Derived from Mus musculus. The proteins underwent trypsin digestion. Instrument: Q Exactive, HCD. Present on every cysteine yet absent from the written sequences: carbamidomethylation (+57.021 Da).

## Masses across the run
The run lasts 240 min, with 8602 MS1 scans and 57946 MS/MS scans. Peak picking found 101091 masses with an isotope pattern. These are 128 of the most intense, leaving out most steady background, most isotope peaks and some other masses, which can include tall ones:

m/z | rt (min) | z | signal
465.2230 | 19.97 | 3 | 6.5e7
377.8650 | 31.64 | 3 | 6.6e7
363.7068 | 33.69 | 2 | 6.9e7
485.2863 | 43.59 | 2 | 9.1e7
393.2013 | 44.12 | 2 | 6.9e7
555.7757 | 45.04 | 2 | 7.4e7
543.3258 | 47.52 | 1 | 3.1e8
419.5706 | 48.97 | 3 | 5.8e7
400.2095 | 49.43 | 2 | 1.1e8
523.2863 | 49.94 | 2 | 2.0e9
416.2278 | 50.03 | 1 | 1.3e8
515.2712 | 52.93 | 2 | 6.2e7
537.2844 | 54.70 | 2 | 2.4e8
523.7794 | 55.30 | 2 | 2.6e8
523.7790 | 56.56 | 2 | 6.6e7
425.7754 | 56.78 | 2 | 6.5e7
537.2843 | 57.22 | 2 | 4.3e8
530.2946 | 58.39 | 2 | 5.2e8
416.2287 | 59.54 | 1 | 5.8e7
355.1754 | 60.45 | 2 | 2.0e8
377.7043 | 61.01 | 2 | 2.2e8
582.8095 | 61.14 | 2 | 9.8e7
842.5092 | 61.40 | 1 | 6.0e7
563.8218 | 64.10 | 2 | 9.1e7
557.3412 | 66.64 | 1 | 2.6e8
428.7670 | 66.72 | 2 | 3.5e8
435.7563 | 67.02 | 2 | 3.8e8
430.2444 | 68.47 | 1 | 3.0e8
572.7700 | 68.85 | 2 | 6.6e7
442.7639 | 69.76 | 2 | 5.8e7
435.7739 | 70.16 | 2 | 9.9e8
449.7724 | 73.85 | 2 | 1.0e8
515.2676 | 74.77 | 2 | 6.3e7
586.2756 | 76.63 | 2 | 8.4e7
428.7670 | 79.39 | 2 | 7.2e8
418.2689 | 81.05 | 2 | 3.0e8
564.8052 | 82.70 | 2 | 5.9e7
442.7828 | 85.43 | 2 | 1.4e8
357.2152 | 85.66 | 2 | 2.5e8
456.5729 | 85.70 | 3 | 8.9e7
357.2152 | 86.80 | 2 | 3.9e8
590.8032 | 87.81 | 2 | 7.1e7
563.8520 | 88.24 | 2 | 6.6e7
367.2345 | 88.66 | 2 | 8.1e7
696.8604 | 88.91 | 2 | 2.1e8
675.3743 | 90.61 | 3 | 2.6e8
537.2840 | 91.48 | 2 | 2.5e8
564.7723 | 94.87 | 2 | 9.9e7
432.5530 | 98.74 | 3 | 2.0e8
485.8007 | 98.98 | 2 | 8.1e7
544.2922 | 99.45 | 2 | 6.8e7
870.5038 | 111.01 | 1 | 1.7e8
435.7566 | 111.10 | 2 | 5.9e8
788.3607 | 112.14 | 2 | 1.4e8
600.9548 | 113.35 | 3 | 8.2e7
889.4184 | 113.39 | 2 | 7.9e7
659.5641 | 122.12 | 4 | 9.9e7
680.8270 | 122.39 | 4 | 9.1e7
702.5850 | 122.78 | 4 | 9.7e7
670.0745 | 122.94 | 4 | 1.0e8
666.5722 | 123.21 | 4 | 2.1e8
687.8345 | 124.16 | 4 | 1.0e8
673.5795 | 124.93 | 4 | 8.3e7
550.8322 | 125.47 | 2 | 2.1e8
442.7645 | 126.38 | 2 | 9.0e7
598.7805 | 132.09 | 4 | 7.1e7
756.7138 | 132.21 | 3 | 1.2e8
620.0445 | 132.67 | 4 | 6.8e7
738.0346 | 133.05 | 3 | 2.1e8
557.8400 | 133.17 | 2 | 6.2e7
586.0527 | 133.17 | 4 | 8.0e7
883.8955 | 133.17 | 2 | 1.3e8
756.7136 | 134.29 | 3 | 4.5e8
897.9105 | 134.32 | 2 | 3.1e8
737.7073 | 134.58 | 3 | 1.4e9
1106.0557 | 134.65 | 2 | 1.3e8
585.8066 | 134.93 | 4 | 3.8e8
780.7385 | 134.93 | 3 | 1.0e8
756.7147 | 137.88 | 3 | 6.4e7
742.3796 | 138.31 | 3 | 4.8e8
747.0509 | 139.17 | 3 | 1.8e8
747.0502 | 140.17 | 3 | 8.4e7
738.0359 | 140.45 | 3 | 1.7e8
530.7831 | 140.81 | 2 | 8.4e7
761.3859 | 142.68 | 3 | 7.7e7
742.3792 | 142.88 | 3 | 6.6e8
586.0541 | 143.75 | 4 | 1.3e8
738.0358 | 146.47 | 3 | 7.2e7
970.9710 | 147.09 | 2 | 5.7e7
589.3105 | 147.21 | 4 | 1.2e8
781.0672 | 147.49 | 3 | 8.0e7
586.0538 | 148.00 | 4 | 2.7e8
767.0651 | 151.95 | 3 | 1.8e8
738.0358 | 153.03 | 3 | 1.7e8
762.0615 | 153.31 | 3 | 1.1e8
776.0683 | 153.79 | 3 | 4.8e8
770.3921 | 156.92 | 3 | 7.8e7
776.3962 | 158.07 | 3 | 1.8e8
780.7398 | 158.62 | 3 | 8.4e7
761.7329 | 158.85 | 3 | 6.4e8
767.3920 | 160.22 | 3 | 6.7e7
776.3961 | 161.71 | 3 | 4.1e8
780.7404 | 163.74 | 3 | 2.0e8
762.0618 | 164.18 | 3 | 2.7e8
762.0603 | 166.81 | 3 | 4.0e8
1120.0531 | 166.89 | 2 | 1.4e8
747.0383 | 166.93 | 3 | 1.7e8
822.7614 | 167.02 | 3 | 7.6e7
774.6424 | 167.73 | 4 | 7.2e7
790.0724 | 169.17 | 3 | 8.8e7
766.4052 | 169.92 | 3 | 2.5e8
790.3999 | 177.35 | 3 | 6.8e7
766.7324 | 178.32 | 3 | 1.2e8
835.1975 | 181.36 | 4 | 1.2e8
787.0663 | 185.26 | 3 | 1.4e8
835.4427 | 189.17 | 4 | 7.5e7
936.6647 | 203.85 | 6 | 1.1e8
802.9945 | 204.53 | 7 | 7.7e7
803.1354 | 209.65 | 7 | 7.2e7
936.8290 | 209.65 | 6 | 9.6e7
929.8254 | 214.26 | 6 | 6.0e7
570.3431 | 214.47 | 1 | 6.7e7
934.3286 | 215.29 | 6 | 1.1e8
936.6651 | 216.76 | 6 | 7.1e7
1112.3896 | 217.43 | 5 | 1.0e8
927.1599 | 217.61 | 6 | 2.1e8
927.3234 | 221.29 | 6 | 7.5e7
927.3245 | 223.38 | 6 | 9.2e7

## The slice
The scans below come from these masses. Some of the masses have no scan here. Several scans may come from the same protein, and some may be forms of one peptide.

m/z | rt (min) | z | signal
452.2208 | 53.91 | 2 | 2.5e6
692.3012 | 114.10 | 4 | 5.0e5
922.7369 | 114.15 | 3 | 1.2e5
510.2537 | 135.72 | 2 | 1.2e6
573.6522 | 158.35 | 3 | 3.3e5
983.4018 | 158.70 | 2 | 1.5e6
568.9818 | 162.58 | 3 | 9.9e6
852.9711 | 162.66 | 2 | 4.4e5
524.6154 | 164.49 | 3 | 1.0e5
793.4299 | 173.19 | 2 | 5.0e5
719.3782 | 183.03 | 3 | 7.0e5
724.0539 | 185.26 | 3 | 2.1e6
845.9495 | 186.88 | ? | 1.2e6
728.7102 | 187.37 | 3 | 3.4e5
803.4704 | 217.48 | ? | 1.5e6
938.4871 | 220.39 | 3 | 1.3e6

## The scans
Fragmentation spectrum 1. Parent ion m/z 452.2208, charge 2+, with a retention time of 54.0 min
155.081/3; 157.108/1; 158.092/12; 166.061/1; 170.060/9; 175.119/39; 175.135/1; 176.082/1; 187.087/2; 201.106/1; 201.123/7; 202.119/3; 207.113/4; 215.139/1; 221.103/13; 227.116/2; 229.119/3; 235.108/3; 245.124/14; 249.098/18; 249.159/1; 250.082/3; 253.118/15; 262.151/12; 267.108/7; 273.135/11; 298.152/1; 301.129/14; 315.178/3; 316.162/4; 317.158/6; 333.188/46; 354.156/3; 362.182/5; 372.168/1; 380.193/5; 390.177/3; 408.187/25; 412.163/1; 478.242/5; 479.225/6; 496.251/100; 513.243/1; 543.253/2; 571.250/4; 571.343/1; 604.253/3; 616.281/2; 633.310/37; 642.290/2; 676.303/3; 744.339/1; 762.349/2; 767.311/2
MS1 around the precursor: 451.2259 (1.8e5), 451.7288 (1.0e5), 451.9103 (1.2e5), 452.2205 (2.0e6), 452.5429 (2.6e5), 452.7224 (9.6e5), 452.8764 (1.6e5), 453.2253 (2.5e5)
Proposed sequence: [Formyl]-IEHYASR
Confidence: probable
Alternative assignments: none
Fragment ions:
m/z 157.11: y1-H2O
m/z 158.09: y1-NH3
m/z 175.12: y1
m/z 207.11: internal YA-CO
m/z 235.11: internal YA
m/z 245.12: y2-NH3
m/z 249.10: internal EH-H2O
m/z 253.12: b2-H2O
m/z 262.15: y2
m/z 267.11: internal EH
m/z 273.14: internal HY-CO
m/z 301.13: internal HY
m/z 315.18: y3-H2O
m/z 316.16: y3-NH3
m/z 317.16: y5++
m/z 333.19: y3
m/z 372.17: internal HYA
m/z 380.19: a3
m/z 390.18: b3-H2O
m/z 408.19: b3
m/z 478.24: y4-H2O
m/z 479.23: y4-NH3
m/z 496.25: y4
m/z 543.25: a4
m/z 571.25: b4
m/z 616.28: y5-NH3
m/z 633.31: y5
m/z 642.29: b5
m/z 744.34: y6-H2O
m/z 762.35: y6

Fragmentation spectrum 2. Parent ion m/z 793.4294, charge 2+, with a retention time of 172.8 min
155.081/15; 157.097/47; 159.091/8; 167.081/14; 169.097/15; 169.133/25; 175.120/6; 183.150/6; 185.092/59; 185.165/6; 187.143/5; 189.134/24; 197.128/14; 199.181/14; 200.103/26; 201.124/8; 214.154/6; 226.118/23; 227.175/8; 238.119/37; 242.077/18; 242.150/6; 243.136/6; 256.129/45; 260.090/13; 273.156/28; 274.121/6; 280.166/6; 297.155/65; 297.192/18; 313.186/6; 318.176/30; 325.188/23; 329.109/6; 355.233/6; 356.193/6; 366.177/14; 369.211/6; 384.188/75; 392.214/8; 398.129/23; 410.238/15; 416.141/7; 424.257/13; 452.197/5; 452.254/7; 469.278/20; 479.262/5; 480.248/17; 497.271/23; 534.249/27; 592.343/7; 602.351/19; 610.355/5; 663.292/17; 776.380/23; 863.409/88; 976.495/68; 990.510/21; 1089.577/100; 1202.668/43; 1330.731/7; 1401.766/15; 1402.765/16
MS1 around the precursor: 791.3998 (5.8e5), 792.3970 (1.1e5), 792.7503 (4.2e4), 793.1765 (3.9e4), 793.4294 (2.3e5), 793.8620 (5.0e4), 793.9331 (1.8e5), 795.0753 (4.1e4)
Proposed sequence: SPAQILISLESEER[Methyl]
Confidence: possible
Alternative assignments: SPAQILISLESEE[Methyl]R - unlikely
Fragment ions, assuming the first:
m/z 157.10: a2
m/z 167.08: b2-H2O
m/z 169.10: internal PA
m/z 185.09: b2
m/z 189.13: y1
m/z 199.18: internal IL-CO
m/z 200.10: internal AQ
m/z 201.12: internal IS
m/z 214.15: internal QI-CO
m/z 227.18: internal IL
m/z 238.12: b3-H2O
m/z 242.15: internal QI
m/z 243.14: internal LE
m/z 256.13: b3
m/z 297.16: internal PAQ
m/z 313.19: internal AQI
m/z 318.18: y2
m/z 355.23: internal QIL
m/z 356.19: a4
m/z 366.18: b4-H2O
m/z 384.19: b4
m/z 410.24: internal PAQI
m/z 469.28: a5
m/z 479.26: b5-H2O
m/z 480.25: b5-NH3
m/z 497.27: b5
m/z 534.25: y4
m/z 592.34: b6-H2O
m/z 610.36: b6
m/z 663.29: y5
m/z 776.38: y6
m/z 863.41: y7
m/z 976.50: y8
m/z 1089.58: y9
m/z 1202.67: y10
m/z 1330.73: y11
m/z 1401.77: y12
m/z 1402.77: y12 isotope

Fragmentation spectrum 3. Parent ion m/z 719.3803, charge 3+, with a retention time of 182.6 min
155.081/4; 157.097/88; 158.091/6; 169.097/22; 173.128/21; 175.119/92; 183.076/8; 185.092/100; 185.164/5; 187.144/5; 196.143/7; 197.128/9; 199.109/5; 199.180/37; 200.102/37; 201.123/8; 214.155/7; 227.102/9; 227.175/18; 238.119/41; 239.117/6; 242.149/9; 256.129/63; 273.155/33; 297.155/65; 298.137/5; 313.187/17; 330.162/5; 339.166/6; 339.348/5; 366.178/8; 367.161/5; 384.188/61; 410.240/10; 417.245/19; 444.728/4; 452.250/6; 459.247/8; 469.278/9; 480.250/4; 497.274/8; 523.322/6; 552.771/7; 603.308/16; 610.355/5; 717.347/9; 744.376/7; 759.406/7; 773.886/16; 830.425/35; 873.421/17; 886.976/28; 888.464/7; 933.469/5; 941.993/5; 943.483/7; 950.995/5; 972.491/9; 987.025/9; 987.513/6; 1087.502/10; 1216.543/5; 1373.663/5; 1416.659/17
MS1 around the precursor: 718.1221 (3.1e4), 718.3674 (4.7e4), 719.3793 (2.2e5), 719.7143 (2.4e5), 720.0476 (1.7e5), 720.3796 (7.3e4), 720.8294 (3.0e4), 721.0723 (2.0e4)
Proposed sequence: SPAQILISLESEERGELER
Confidence: confident
Alternative assignments: none
Fragment ions:
m/z 157.10: a2
m/z 158.09: y1-NH3
m/z 169.10: internal PA
m/z 173.13: internal IS-CO
m/z 175.12: y1
m/z 185.09: b2
m/z 199.18: internal IL-CO
m/z 200.10: internal AQ
m/z 201.12: internal IS
m/z 214.16: internal QI-CO
m/z 227.18: internal IL
m/z 238.12: b3-H2O
m/z 242.15: internal QI
m/z 256.13: b3
m/z 297.16: internal PAQ
m/z 313.19: internal AQI
m/z 366.18: b4-H2O
m/z 367.16: b4-NH3
m/z 384.19: b4
m/z 410.24: internal PAQI
m/z 417.25: y3
m/z 444.73: y7++
m/z 469.28: a5
m/z 480.25: b5-NH3
m/z 497.27: b5
m/z 523.32: internal PAQIL
m/z 552.77: y9++
m/z 603.31: y5
m/z 610.36: b6
m/z 717.35: y12++
m/z 759.41: y6
m/z 773.89: y13++
m/z 830.43: y14++
m/z 886.98: y15++
m/z 888.46: y7
m/z 941.99: y16-H2O++
m/z 951.00: y16++
m/z 1087.50: y9-NH3
m/z 1216.54: y10-NH3
m/z 1416.66: y12-NH3

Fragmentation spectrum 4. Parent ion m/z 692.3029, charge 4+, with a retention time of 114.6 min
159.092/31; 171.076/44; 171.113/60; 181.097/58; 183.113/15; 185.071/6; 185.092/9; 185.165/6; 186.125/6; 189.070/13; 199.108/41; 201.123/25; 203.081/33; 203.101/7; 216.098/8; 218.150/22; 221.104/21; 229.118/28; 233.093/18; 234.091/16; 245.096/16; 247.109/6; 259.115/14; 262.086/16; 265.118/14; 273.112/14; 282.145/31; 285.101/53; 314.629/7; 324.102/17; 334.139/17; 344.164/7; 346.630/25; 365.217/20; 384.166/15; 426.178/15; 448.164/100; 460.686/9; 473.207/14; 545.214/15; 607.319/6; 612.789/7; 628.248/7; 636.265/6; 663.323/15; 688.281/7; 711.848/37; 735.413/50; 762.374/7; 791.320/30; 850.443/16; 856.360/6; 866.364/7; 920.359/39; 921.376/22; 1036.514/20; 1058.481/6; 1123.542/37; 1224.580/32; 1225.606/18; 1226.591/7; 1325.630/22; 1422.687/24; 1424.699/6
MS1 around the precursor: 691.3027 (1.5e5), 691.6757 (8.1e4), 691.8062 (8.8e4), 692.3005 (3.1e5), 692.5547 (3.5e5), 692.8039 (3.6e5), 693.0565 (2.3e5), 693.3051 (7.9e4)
Proposed sequence: M[Oxidation]HYPM[Oxidation]VEYCTPTTSGEDVRDFAK
Confidence: confident
Alternative assignments: none
Fragment ions:
m/z 171.11: internal TP-CO
m/z 181.10: internal TP-H2O
m/z 183.11: y3++
m/z 185.09: internal TT-H2O
m/z 199.11: internal TP
m/z 201.12: y2-NH3
m/z 203.10: internal TT
m/z 218.15: y2
m/z 221.10: b2-CH4SO
m/z 229.12: internal VE
m/z 234.09: internal CT-CO
m/z 245.10: internal PM[Oxidation]
m/z 247.11: internal M[Oxidation]V
m/z 262.09: internal CT
m/z 273.11: b4++
m/z 285.10: b2
m/z 324.10: internal YC
m/z 334.14: internal DFA
m/z 344.16: internal PM[Oxidation]V
m/z 346.63: b5++
m/z 365.22: y3
m/z 384.17: b3-CH4SO
m/z 448.16: b3
m/z 460.69: b7++
m/z 473.21: internal PM[Oxidation]VE
m/z 545.21: b4
m/z 612.79: y11++
m/z 636.27: internal PM[Oxidation]VEY
m/z 663.32: y12++
m/z 711.85: y13++
m/z 735.41: y6
m/z 762.37: y14++
m/z 791.32: b6
m/z 850.44: y7
m/z 856.36: b7-CH4SO
m/z 920.36: b7
m/z 1036.51: y9
m/z 1123.54: y10
m/z 1224.58: y11
m/z 1325.63: y12
m/z 1422.69: y13

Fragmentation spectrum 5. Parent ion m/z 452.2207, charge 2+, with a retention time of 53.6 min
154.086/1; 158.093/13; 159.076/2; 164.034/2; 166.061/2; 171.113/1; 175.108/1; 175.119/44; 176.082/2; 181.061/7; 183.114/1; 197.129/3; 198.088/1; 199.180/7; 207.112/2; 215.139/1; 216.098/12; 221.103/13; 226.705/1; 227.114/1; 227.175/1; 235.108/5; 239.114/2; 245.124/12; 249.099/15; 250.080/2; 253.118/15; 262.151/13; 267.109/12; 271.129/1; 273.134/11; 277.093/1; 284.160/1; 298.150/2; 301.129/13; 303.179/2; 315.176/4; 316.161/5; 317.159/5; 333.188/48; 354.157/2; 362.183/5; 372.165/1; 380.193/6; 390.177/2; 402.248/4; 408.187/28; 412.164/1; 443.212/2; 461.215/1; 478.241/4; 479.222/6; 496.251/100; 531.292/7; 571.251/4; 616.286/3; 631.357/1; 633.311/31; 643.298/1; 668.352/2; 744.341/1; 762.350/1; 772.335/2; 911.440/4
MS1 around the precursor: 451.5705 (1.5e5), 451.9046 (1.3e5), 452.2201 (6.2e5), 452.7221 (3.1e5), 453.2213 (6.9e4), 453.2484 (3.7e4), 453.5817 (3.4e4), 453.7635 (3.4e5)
The same precursor as scan 1 and at about the same time. The peaks in common include scan 1's b4, y1, y2, y3, y4, y5, y5++ and y6.
Proposed sequence: [Formyl]-IEHYASR
Confidence: probable
Alternative assignments: none
Fragment ions:
m/z 158.09: y1-NH3
m/z 159.08: internal AS
m/z 175.12: y1
m/z 207.11: internal YA-CO
m/z 235.11: internal YA
m/z 239.11: internal EH-CO
m/z 245.12: y2-NH3
m/z 249.10: internal EH-H2O
m/z 253.12: b2-H2O
m/z 262.15: y2
m/z 267.11: internal EH
m/z 271.13: b2
m/z 273.13: internal HY-CO
m/z 301.13: internal HY
m/z 315.18: y3-H2O
m/z 316.16: y3-NH3
m/z 317.16: y5++
m/z 333.19: y3
m/z 372.17: internal HYA
m/z 380.19: a3
m/z 390.18: b3-H2O
m/z 408.19: b3
m/z 443.21: precursor-H2O++
m/z 478.24: y4-H2O
m/z 479.22: y4-NH3
m/z 496.25: y4
m/z 571.25: b4
m/z 616.29: y5-NH3
m/z 633.31: y5
m/z 744.34: y6-H2O
m/z 762.35: y6

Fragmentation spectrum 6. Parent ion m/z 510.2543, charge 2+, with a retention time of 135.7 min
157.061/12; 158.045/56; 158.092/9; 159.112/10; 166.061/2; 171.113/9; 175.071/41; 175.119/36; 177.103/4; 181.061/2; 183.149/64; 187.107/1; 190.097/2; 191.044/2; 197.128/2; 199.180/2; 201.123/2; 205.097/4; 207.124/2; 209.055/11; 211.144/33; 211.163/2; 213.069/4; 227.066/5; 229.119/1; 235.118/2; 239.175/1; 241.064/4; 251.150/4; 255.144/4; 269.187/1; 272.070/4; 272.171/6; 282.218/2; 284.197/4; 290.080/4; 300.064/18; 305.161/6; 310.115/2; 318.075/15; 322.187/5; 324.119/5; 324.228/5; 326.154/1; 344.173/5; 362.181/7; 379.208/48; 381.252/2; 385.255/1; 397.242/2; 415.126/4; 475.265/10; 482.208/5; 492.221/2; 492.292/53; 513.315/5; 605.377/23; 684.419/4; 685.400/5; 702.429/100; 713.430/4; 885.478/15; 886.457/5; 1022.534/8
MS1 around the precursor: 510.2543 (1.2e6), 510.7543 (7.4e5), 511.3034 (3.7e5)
Proposed sequence: [Formyl]-ECPIIGFR
Confidence: probable
Alternative assignments: none
Fragment ions:
m/z 158.05: b1
m/z 158.09: y1-NH3
m/z 171.11: internal IG
m/z 175.12: y1
m/z 177.10: internal GF-CO
m/z 183.15: internal PI-CO
m/z 205.10: internal GF
m/z 211.14: internal PI
m/z 284.20: internal IIG
m/z 290.08: a2
m/z 300.06: b2-H2O
m/z 305.16: y2-NH3
m/z 318.08: b2
m/z 322.19: y2
m/z 324.23: internal PII
m/z 362.18: y3-NH3
m/z 379.21: y3
m/z 381.25: internal PIIG
m/z 415.13: b3
m/z 475.27: y4-NH3
m/z 492.29: y4
m/z 605.38: y5
m/z 685.40: y6-NH3
m/z 702.43: y6

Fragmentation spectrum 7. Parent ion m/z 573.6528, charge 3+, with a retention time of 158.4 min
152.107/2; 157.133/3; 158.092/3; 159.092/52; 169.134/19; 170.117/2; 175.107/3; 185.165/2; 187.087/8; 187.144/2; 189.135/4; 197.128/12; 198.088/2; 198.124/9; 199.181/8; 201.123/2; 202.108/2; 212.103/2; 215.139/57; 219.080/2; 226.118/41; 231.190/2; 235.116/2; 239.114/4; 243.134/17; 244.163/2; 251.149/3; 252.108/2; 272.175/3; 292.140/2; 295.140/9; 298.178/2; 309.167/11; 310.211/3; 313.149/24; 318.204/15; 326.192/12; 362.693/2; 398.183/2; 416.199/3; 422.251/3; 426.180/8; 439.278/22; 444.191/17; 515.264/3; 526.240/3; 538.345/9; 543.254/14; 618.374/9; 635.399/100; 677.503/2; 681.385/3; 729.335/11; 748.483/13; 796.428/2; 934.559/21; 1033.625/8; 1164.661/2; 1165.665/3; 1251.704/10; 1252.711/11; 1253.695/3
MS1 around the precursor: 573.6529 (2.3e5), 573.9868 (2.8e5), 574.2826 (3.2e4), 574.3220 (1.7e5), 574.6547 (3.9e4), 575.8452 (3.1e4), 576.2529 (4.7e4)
Proposed sequence: LEPQSMVWLPVLHR[Methyl]
Confidence: probable
Alternative assignments: none
Fragment ions:
m/z 159.09: Imm-W
m/z 169.13: internal PV-CO
m/z 189.14: y1
m/z 197.13: internal PV
m/z 198.12: internal PQ-CO
m/z 215.14: a2
m/z 219.08: internal SM
m/z 226.12: internal PQ
m/z 243.13: b2
m/z 251.15: internal LH
m/z 295.14: internal PQS-H2O
m/z 309.17: y2-NH3
m/z 310.21: internal LPV
m/z 313.15: internal PQS
m/z 318.20: y5++
m/z 326.19: y2
m/z 422.25: y3-NH3
m/z 439.28: y3
m/z 444.19: internal PQSM
m/z 538.35: y4
m/z 618.37: y5-NH3
m/z 635.40: y5
m/z 681.39: y11-H2O++
m/z 729.34: internal PQSMVW
m/z 748.48: y6
m/z 934.56: y7
m/z 1033.63: y8
m/z 1164.66: y9
m/z 1165.67: y9 isotope
m/z 1251.70: y10
m/z 1252.71: y10 isotope

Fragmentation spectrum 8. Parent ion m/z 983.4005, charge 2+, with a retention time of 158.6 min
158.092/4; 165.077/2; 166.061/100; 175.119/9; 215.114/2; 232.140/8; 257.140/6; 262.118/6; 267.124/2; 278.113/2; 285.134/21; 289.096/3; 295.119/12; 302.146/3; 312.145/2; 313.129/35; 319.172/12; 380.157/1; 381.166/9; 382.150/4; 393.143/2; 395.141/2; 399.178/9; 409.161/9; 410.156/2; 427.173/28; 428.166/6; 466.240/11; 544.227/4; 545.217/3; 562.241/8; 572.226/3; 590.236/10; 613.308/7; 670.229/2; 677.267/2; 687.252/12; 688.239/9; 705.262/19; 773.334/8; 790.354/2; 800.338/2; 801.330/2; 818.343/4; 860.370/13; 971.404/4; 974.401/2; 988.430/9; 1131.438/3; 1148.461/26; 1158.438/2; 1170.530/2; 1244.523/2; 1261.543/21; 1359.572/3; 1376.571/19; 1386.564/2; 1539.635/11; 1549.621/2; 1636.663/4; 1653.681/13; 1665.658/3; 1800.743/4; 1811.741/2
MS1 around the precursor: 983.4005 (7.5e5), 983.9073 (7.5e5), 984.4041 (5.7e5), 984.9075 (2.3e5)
Proposed sequence: [Formyl]-HFNYDICQSCFFSGR
Confidence: probable
Alternative assignments: none
Fragment ions:
m/z 158.09: y1-NH3
m/z 166.06: b1
m/z 175.12: y1
m/z 215.11: y2-NH3
m/z 232.14: y2
m/z 262.12: internal FN
m/z 278.11: internal NY
m/z 285.13: a2
m/z 289.10: internal CQ
m/z 295.12: b2-H2O
m/z 302.15: y3-NH3
m/z 313.13: b2
m/z 319.17: y3
m/z 393.14: internal NYD
m/z 395.14: internal SCF
m/z 399.18: a3
m/z 409.16: b3-H2O
m/z 427.17: b3
m/z 466.24: y4
m/z 562.24: a4
m/z 572.23: b4-H2O
m/z 590.24: b4
m/z 613.31: y5
m/z 677.27: a5
m/z 687.25: b5-H2O
m/z 688.24: b5-NH3
m/z 705.26: b5
m/z 773.33: y6
m/z 790.35: a6
m/z 800.34: b6-H2O
m/z 818.34: b6
m/z 860.37: y7
m/z 971.40: y8-NH3
m/z 974.40: precursor-H2O++
m/z 988.43: y8
m/z 1131.44: y9-NH3
m/z 1148.46: y9
m/z 1244.52: y10-NH3
m/z 1261.54: y10
m/z 1376.57: y11
m/z 1539.64: y12
m/z 1636.66: y13-NH3
m/z 1653.68: y13
m/z 1800.74: y14

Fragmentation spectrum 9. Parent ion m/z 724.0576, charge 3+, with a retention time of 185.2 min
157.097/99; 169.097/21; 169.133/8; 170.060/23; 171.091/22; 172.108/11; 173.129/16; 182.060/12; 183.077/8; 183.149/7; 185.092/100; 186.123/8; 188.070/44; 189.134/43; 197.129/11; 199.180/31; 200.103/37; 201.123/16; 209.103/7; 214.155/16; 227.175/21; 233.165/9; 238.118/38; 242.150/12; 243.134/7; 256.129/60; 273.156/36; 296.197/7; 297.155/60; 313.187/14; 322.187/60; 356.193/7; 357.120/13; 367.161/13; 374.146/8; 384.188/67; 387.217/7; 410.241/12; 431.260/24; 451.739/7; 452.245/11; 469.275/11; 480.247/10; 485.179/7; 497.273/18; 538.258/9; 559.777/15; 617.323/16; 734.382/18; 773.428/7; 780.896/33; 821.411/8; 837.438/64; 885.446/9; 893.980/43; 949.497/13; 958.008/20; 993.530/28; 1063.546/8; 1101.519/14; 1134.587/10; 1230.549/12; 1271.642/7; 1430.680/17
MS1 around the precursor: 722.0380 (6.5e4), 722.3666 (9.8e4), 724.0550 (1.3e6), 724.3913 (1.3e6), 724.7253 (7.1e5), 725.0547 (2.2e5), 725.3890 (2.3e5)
Compared with scan 3, this peptide measures about 14.03 Da heavier. Recurring here: that scan's b2, b3, b4 and b5. Moved by the same mass, divided by the ion's charge: that scan's y6 to 773.43, y7++ to 451.74, y9++ to 559.78, y13++ to 780.90, y14++ to 837.44.
Proposed sequence: SPAQILISLESEERGELER[Methyl]
Confidence: probable
Alternative assignments: none
Fragment ions:
m/z 157.10: a2
m/z 169.10: internal PA
m/z 172.11: y1-NH3
m/z 173.13: internal IS-CO
m/z 185.09: b2
m/z 189.13: y1
m/z 199.18: internal IL-CO
m/z 200.10: internal AQ
m/z 201.12: internal IS
m/z 214.16: internal QI-CO
m/z 227.18: internal IL
m/z 238.12: b3-H2O
m/z 242.15: internal QI
m/z 243.13: internal LE
m/z 256.13: b3
m/z 297.16: internal PAQ
m/z 313.19: internal AQI
m/z 356.19: a4
m/z 367.16: b4-NH3
m/z 384.19: b4
m/z 387.22: y6++
m/z 410.24: internal PAQI
m/z 431.26: y3
m/z 451.74: y7++
m/z 469.28: a5
m/z 480.25: b5-NH3
m/z 497.27: b5
m/z 559.78: y9++
m/z 617.32: y5
m/z 773.43: y6
m/z 780.90: y13++
m/z 837.44: y14++
m/z 885.45: y7-NH3
m/z 893.98: y15++
m/z 949.50: y16-NH3++
m/z 958.01: y16++
m/z 993.53: y17++
m/z 1101.52: y9-NH3
m/z 1230.55: y10-NH3
m/z 1430.68: y12-NH3

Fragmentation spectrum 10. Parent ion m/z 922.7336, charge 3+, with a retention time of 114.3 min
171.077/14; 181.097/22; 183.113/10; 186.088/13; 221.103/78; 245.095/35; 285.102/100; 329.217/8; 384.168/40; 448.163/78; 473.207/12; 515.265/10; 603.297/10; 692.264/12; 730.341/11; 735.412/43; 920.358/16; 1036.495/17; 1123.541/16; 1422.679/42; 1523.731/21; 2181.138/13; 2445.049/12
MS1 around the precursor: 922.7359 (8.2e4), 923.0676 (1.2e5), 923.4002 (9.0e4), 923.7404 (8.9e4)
The same neutral mass as scan 4, in a different charge state and at about the same time. Recurring here: scan 4's b2, b3, b7, y3++, y6, y9, y10 and y13.
Proposed sequence: M[Oxidation]HYPM[Oxidation]VEYCTPTTSGEDVRDFAK
Confidence: probable
Alternative assignments: none
Fragment ions:
m/z 183.11: y3++
m/z 221.10: b2-CH4SO
m/z 245.10: internal PM[Oxidation]
m/z 285.10: b2
m/z 384.17: b3-CH4SO
m/z 448.16: b3
m/z 473.21: internal PM[Oxidation]VE
m/z 692.26: b5
m/z 735.41: y6
m/z 920.36: b7
m/z 1036.50: y9
m/z 1123.54: y10
m/z 1422.68: y13
m/z 1523.73: y14

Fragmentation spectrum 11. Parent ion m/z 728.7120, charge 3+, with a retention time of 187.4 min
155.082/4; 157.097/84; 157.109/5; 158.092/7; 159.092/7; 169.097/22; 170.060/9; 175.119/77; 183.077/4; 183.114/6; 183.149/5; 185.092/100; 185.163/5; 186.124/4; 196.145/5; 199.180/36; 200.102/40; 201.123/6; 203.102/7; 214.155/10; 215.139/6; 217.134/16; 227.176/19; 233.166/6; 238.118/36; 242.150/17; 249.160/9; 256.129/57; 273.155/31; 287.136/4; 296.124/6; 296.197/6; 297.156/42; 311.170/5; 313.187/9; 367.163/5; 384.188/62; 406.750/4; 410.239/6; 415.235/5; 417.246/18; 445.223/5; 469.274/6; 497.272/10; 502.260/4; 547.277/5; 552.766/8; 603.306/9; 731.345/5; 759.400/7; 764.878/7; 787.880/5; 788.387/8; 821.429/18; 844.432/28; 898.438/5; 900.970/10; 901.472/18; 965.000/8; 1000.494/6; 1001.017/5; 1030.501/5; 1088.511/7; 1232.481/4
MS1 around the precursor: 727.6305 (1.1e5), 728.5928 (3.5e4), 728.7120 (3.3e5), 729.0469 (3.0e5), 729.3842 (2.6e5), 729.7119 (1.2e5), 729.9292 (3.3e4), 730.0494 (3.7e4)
Against scan 3, the neutral mass is about 28.00 Da heavier. Recurring here: scan 3's b2, b3, b4, b5, y1, y3, y5 and y9++. Moved by the same mass, divided by the ion's charge: scan 3's y12++ to 731.35, y13++ to 787.88, y14++ to 844.43, y15++ to 900.97, y16++ to 965.00.
Proposed sequence: SPAQILIS[Formyl]LESEERGELER
Confidence: likely
Alternative assignments: SPAQILISLES[Formyl]EERGELER - unlikely
Fragment ions, assuming the first:
m/z 157.10: a2
m/z 157.11: y1-H2O
m/z 158.09: y1-NH3
m/z 169.10: internal PA
m/z 175.12: y1
m/z 185.09: b2
m/z 199.18: internal IL-CO
m/z 200.10: internal AQ
m/z 214.16: internal QI-CO
m/z 227.18: internal IL
m/z 238.12: b3-H2O
m/z 242.15: internal QI
m/z 256.13: b3
m/z 287.14: y2-NH3
m/z 297.16: internal PAQ
m/z 313.19: internal AQI
m/z 367.16: b4-NH3
m/z 384.19: b4
m/z 410.24: internal PAQI
m/z 417.25: y3
m/z 469.27: a5
m/z 497.27: b5
m/z 552.77: y9++
m/z 603.31: y5
m/z 731.35: y12++
m/z 787.88: y13++
m/z 788.39: y13++ isotope
m/z 844.43: y14++
m/z 900.97: y15++
m/z 901.47: y15++ isotope
m/z 965.00: y16++

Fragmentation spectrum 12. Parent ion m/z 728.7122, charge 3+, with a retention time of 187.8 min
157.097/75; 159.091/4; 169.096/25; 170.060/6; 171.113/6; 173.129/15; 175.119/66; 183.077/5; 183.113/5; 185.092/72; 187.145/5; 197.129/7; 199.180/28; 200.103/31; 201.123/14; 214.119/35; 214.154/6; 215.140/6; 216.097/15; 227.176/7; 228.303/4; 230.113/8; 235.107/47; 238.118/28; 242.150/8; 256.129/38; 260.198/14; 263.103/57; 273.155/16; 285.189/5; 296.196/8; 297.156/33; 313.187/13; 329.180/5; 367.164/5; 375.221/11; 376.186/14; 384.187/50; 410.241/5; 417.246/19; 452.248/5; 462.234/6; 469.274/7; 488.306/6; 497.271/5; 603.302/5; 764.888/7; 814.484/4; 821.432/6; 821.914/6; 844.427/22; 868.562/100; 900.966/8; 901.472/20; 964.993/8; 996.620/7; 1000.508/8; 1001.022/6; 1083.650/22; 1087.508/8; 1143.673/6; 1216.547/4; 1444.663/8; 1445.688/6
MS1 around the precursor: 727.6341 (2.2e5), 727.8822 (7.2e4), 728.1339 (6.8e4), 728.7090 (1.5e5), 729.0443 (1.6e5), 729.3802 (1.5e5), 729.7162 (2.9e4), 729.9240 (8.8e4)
Proposed sequence: SPAQILIS[Formyl]LESEERGELER
Confidence: unlikely
Alternative assignments: none
Fragment ions:
m/z 157.10: a2
m/z 175.12: y1
m/z 185.09: b2
m/z 238.12: b3-H2O
m/z 256.13: b3
m/z 297.16: internal PAQ
m/z 313.19: internal AQI
m/z 367.16: b4-NH3
m/z 384.19: b4
m/z 410.24: internal PAQI
m/z 417.25: y3
m/z 469.27: a5
m/z 497.27: b5
m/z 603.30: y5
m/z 821.43: b8-NH3
m/z 844.43: y14++
m/z 900.97: y15++
m/z 964.99: y16++
m/z 1000.51: y17++
m/z 1087.51: y9-NH3
m/z 1216.55: y10-NH3
m/z 1444.66: y12-NH3

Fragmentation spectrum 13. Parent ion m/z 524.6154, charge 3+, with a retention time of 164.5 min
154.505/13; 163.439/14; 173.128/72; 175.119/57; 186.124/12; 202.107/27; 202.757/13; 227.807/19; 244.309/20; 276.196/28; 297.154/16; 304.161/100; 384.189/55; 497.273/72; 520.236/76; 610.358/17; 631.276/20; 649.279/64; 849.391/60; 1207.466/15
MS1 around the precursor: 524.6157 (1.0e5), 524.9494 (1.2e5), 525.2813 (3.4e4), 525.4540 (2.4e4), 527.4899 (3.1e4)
Against scan 3, the neutral mass is about 584.29 Da lighter. Shared peaks include scan 3's b4, b5, b6 and y1. Shifted by that mass: scan 3's y7 to 304.16 (y2 here).
Proposed sequence: SPAQILISLESEER
Confidence: confident
Alternative assignments: none
Fragment ions:
m/z 175.12: y1
m/z 297.15: internal PAQ
m/z 304.16: y2
m/z 384.19: b4
m/z 497.27: b5
m/z 520.24: y4
m/z 610.36: b6
m/z 649.28: y5
m/z 849.39: y7

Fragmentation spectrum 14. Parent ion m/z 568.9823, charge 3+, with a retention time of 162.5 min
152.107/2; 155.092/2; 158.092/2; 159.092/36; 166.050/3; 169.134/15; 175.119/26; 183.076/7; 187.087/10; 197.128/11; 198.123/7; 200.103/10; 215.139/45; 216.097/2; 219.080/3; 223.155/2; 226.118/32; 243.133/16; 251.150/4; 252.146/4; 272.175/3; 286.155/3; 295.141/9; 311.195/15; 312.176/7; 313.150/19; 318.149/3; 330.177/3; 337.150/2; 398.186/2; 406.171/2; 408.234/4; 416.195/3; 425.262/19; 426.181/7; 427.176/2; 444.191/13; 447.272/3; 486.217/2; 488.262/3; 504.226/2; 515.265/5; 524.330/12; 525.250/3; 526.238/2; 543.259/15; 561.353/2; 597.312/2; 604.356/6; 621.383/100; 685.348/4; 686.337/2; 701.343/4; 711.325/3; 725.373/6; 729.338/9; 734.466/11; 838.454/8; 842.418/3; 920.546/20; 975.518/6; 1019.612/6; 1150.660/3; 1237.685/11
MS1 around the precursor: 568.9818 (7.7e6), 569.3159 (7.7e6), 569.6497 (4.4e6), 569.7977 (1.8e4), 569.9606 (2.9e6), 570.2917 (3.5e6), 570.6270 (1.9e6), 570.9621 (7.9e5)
Against scan 7, the neutral mass is about 14.01 Da lighter. The peaks in common include scan 7's b2. Moved by the same mass: that scan's y1 to 175.12, y2 to 312.18, y3 to 425.26, y4 to 524.33, y5 to 621.38.
Proposed sequence: LEPQSMVWLPVLHR
Confidence: confident
Alternative assignments: none
Fragment ions:
m/z 158.09: y1-NH3
m/z 159.09: Imm-W
m/z 169.13: internal PV-CO
m/z 175.12: y1
m/z 197.13: internal PV
m/z 198.12: internal PQ-CO
m/z 215.14: a2
m/z 216.10: internal QS
m/z 219.08: internal SM
m/z 223.16: internal LH-CO
m/z 226.12: internal PQ
m/z 243.13: b2
m/z 251.15: internal LH
m/z 286.16: internal VW
m/z 295.14: internal PQS-H2O
m/z 311.20: y5++
m/z 312.18: y2
m/z 313.15: internal PQS
m/z 318.15: internal SMV
m/z 408.23: y3-NH3
m/z 425.26: y3
m/z 444.19: internal PQSM
m/z 447.27: internal PVLH
m/z 504.23: internal SMVW
m/z 524.33: y4
m/z 543.26: internal PQSMV
m/z 604.36: y5-NH3
m/z 621.38: y5
m/z 729.34: internal PQSMVW
m/z 734.47: y6
m/z 920.55: y7
m/z 1019.61: y8
m/z 1150.66: y9
m/z 1237.69: y10

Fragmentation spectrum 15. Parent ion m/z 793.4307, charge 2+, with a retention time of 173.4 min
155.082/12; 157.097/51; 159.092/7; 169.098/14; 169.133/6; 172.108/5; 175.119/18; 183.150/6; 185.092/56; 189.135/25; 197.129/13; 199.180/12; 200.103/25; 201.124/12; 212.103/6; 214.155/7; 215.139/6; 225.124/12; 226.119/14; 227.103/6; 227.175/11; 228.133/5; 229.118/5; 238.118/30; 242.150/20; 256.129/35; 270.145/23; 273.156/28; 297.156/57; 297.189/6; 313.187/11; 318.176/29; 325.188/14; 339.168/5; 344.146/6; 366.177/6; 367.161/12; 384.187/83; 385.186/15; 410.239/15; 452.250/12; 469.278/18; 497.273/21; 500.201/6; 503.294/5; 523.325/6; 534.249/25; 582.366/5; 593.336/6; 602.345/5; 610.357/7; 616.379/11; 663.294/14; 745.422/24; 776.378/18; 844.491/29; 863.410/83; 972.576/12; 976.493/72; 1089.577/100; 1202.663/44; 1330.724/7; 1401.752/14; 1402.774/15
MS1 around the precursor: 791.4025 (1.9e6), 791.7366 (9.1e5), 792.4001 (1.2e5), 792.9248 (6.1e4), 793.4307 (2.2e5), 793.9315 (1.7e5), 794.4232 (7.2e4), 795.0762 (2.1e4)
Relative to scan 13, the neutral mass is about 14.02 Da heavier. The peaks in common include that scan's b4, b5 and b6. Shifted by that mass: scan 13's y1 to 189.14, y2 to 318.18, y4 to 534.25, y5 to 663.29, y7 to 863.41.
Proposed sequence: SPAQILISLESEER[Methyl]
Confidence: likely
Alternative assignments: SPAQILISLESEE[Methyl]R - unlikely
Fragment ions, assuming the first:
m/z 157.10: a2
m/z 169.10: internal PA
m/z 172.11: y1-NH3
m/z 185.09: b2
m/z 189.14: y1
m/z 199.18: internal IL-CO
m/z 200.10: internal AQ
m/z 201.12: internal IS
m/z 214.16: internal QI-CO
m/z 227.18: internal IL
m/z 228.13: a3
m/z 238.12: b3-H2O
m/z 242.15: internal QI
m/z 256.13: b3
m/z 297.16: internal PAQ
m/z 313.19: internal AQI
m/z 318.18: y2
m/z 366.18: b4-H2O
m/z 367.16: b4-NH3
m/z 384.19: b4
m/z 410.24: internal PAQI
m/z 469.28: a5
m/z 497.27: b5
m/z 523.33: internal PAQIL
m/z 534.25: y4
m/z 610.36: b6
m/z 663.29: y5
m/z 776.38: y6
m/z 863.41: y7
m/z 976.49: y8
m/z 1089.58: y9
m/z 1202.66: y10
m/z 1330.72: y11
m/z 1401.75: y12

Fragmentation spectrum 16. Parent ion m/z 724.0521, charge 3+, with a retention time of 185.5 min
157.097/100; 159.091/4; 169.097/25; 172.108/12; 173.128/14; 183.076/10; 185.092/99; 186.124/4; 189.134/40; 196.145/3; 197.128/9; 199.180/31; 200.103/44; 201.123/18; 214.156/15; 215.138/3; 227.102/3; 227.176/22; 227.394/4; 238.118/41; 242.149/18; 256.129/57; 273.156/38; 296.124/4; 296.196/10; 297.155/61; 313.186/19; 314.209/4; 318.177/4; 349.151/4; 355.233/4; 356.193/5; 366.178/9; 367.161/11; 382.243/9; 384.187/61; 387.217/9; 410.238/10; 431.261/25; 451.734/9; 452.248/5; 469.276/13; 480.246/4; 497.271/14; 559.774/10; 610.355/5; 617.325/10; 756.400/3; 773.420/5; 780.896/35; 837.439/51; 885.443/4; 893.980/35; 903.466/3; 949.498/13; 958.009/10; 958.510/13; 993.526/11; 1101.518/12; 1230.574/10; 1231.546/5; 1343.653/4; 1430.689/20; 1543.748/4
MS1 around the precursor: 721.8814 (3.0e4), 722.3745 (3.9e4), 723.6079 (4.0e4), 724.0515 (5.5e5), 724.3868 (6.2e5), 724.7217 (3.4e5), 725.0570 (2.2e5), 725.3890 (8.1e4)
The same precursor as scan 9 and at about the same time. The peaks in common include scan 9's y6++, y7++, y9++, y13++, y14++, y15++, y16++ and y17++.
Proposed sequence: SPAQILISLESEERGELER[Methyl]
Confidence: probable
Alternative assignments: none
Fragment ions:
m/z 157.10: a2
m/z 169.10: internal PA
m/z 172.11: y1-NH3
m/z 173.13: internal IS-CO
m/z 185.09: b2
m/z 189.13: y1
m/z 199.18: internal IL-CO
m/z 200.10: internal AQ
m/z 201.12: internal IS
m/z 214.16: internal QI-CO
m/z 227.18: internal IL
m/z 238.12: b3-H2O
m/z 242.15: internal QI
m/z 256.13: b3
m/z 296.20: internal LIS-H2O
m/z 297.16: internal PAQ
m/z 313.19: internal AQI
m/z 314.21: internal LIS
m/z 318.18: y2
m/z 355.23: internal QIL
m/z 356.19: a4
m/z 366.18: b4-H2O
m/z 367.16: b4-NH3
m/z 384.19: b4
m/z 387.22: y6++
m/z 410.24: internal PAQI
m/z 431.26: y3
m/z 451.73: y7++
m/z 469.28: a5
m/z 480.25: b5-NH3
m/z 497.27: b5
m/z 559.77: y9++
m/z 610.36: b6
m/z 617.33: y5
m/z 756.40: y6-NH3
m/z 773.42: y6
m/z 780.90: y13++
m/z 837.44: y14++
m/z 885.44: y7-NH3
m/z 893.98: y15++
m/z 949.50: y16-NH3++
m/z 958.01: y16++
m/z 958.51: y16++ isotope
m/z 993.53: y17++
m/z 1101.52: y9-NH3
m/z 1343.65: y11-NH3
m/z 1543.75: y13-NH3

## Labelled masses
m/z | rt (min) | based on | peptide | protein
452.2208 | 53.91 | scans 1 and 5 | [Formyl]-IEHYASR | Dmd
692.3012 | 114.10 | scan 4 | M[Oxidation]HYPM[Oxidation]VEYCTPTTSGEDVRDFAK | Dmd
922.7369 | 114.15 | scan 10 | M[Oxidation]HYPM[Oxidation]VEYCTPTTSGEDVRDFAK | Dmd
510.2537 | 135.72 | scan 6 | [Formyl]-ECPIIGFR | Dmd
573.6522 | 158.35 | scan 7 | LEPQSMVWLPVLHR[Methyl] | Dmd
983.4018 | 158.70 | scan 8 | [Formyl]-HFNYDICQSCFFSGR | Dmd
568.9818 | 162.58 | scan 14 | LEPQSMVWLPVLHR | Dmd
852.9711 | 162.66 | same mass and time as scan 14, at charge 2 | LEPQSMVWLPVLHR | Dmd
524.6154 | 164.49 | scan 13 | SPAQILISLESEER | Dmd
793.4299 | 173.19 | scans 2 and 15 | SPAQILISLESEER[Methyl] (site uncertain) | Dmd
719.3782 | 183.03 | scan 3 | SPAQILISLESEERGELER | Dmd
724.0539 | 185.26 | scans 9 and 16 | SPAQILISLESEERGELER[Methyl] | Dmd
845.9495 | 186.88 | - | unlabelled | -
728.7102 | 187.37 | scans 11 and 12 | SPAQILIS[Formyl]LESEERGELER (site uncertain) | Dmd
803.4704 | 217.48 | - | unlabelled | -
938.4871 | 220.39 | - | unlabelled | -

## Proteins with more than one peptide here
- Scans 1, 2, 3, 4, 5, 6, 7, 8, 9, 10, 11, 13, 14, 15 and 16: 7 peptides of Dystrophin (Dmd, P11531). These scans cover residues 3280-3293, 3311-3318, 3324-3338, 3345-3367, 3430-3436 and 3483-3501 of its 3678 residues. Scan 12 may belong here too.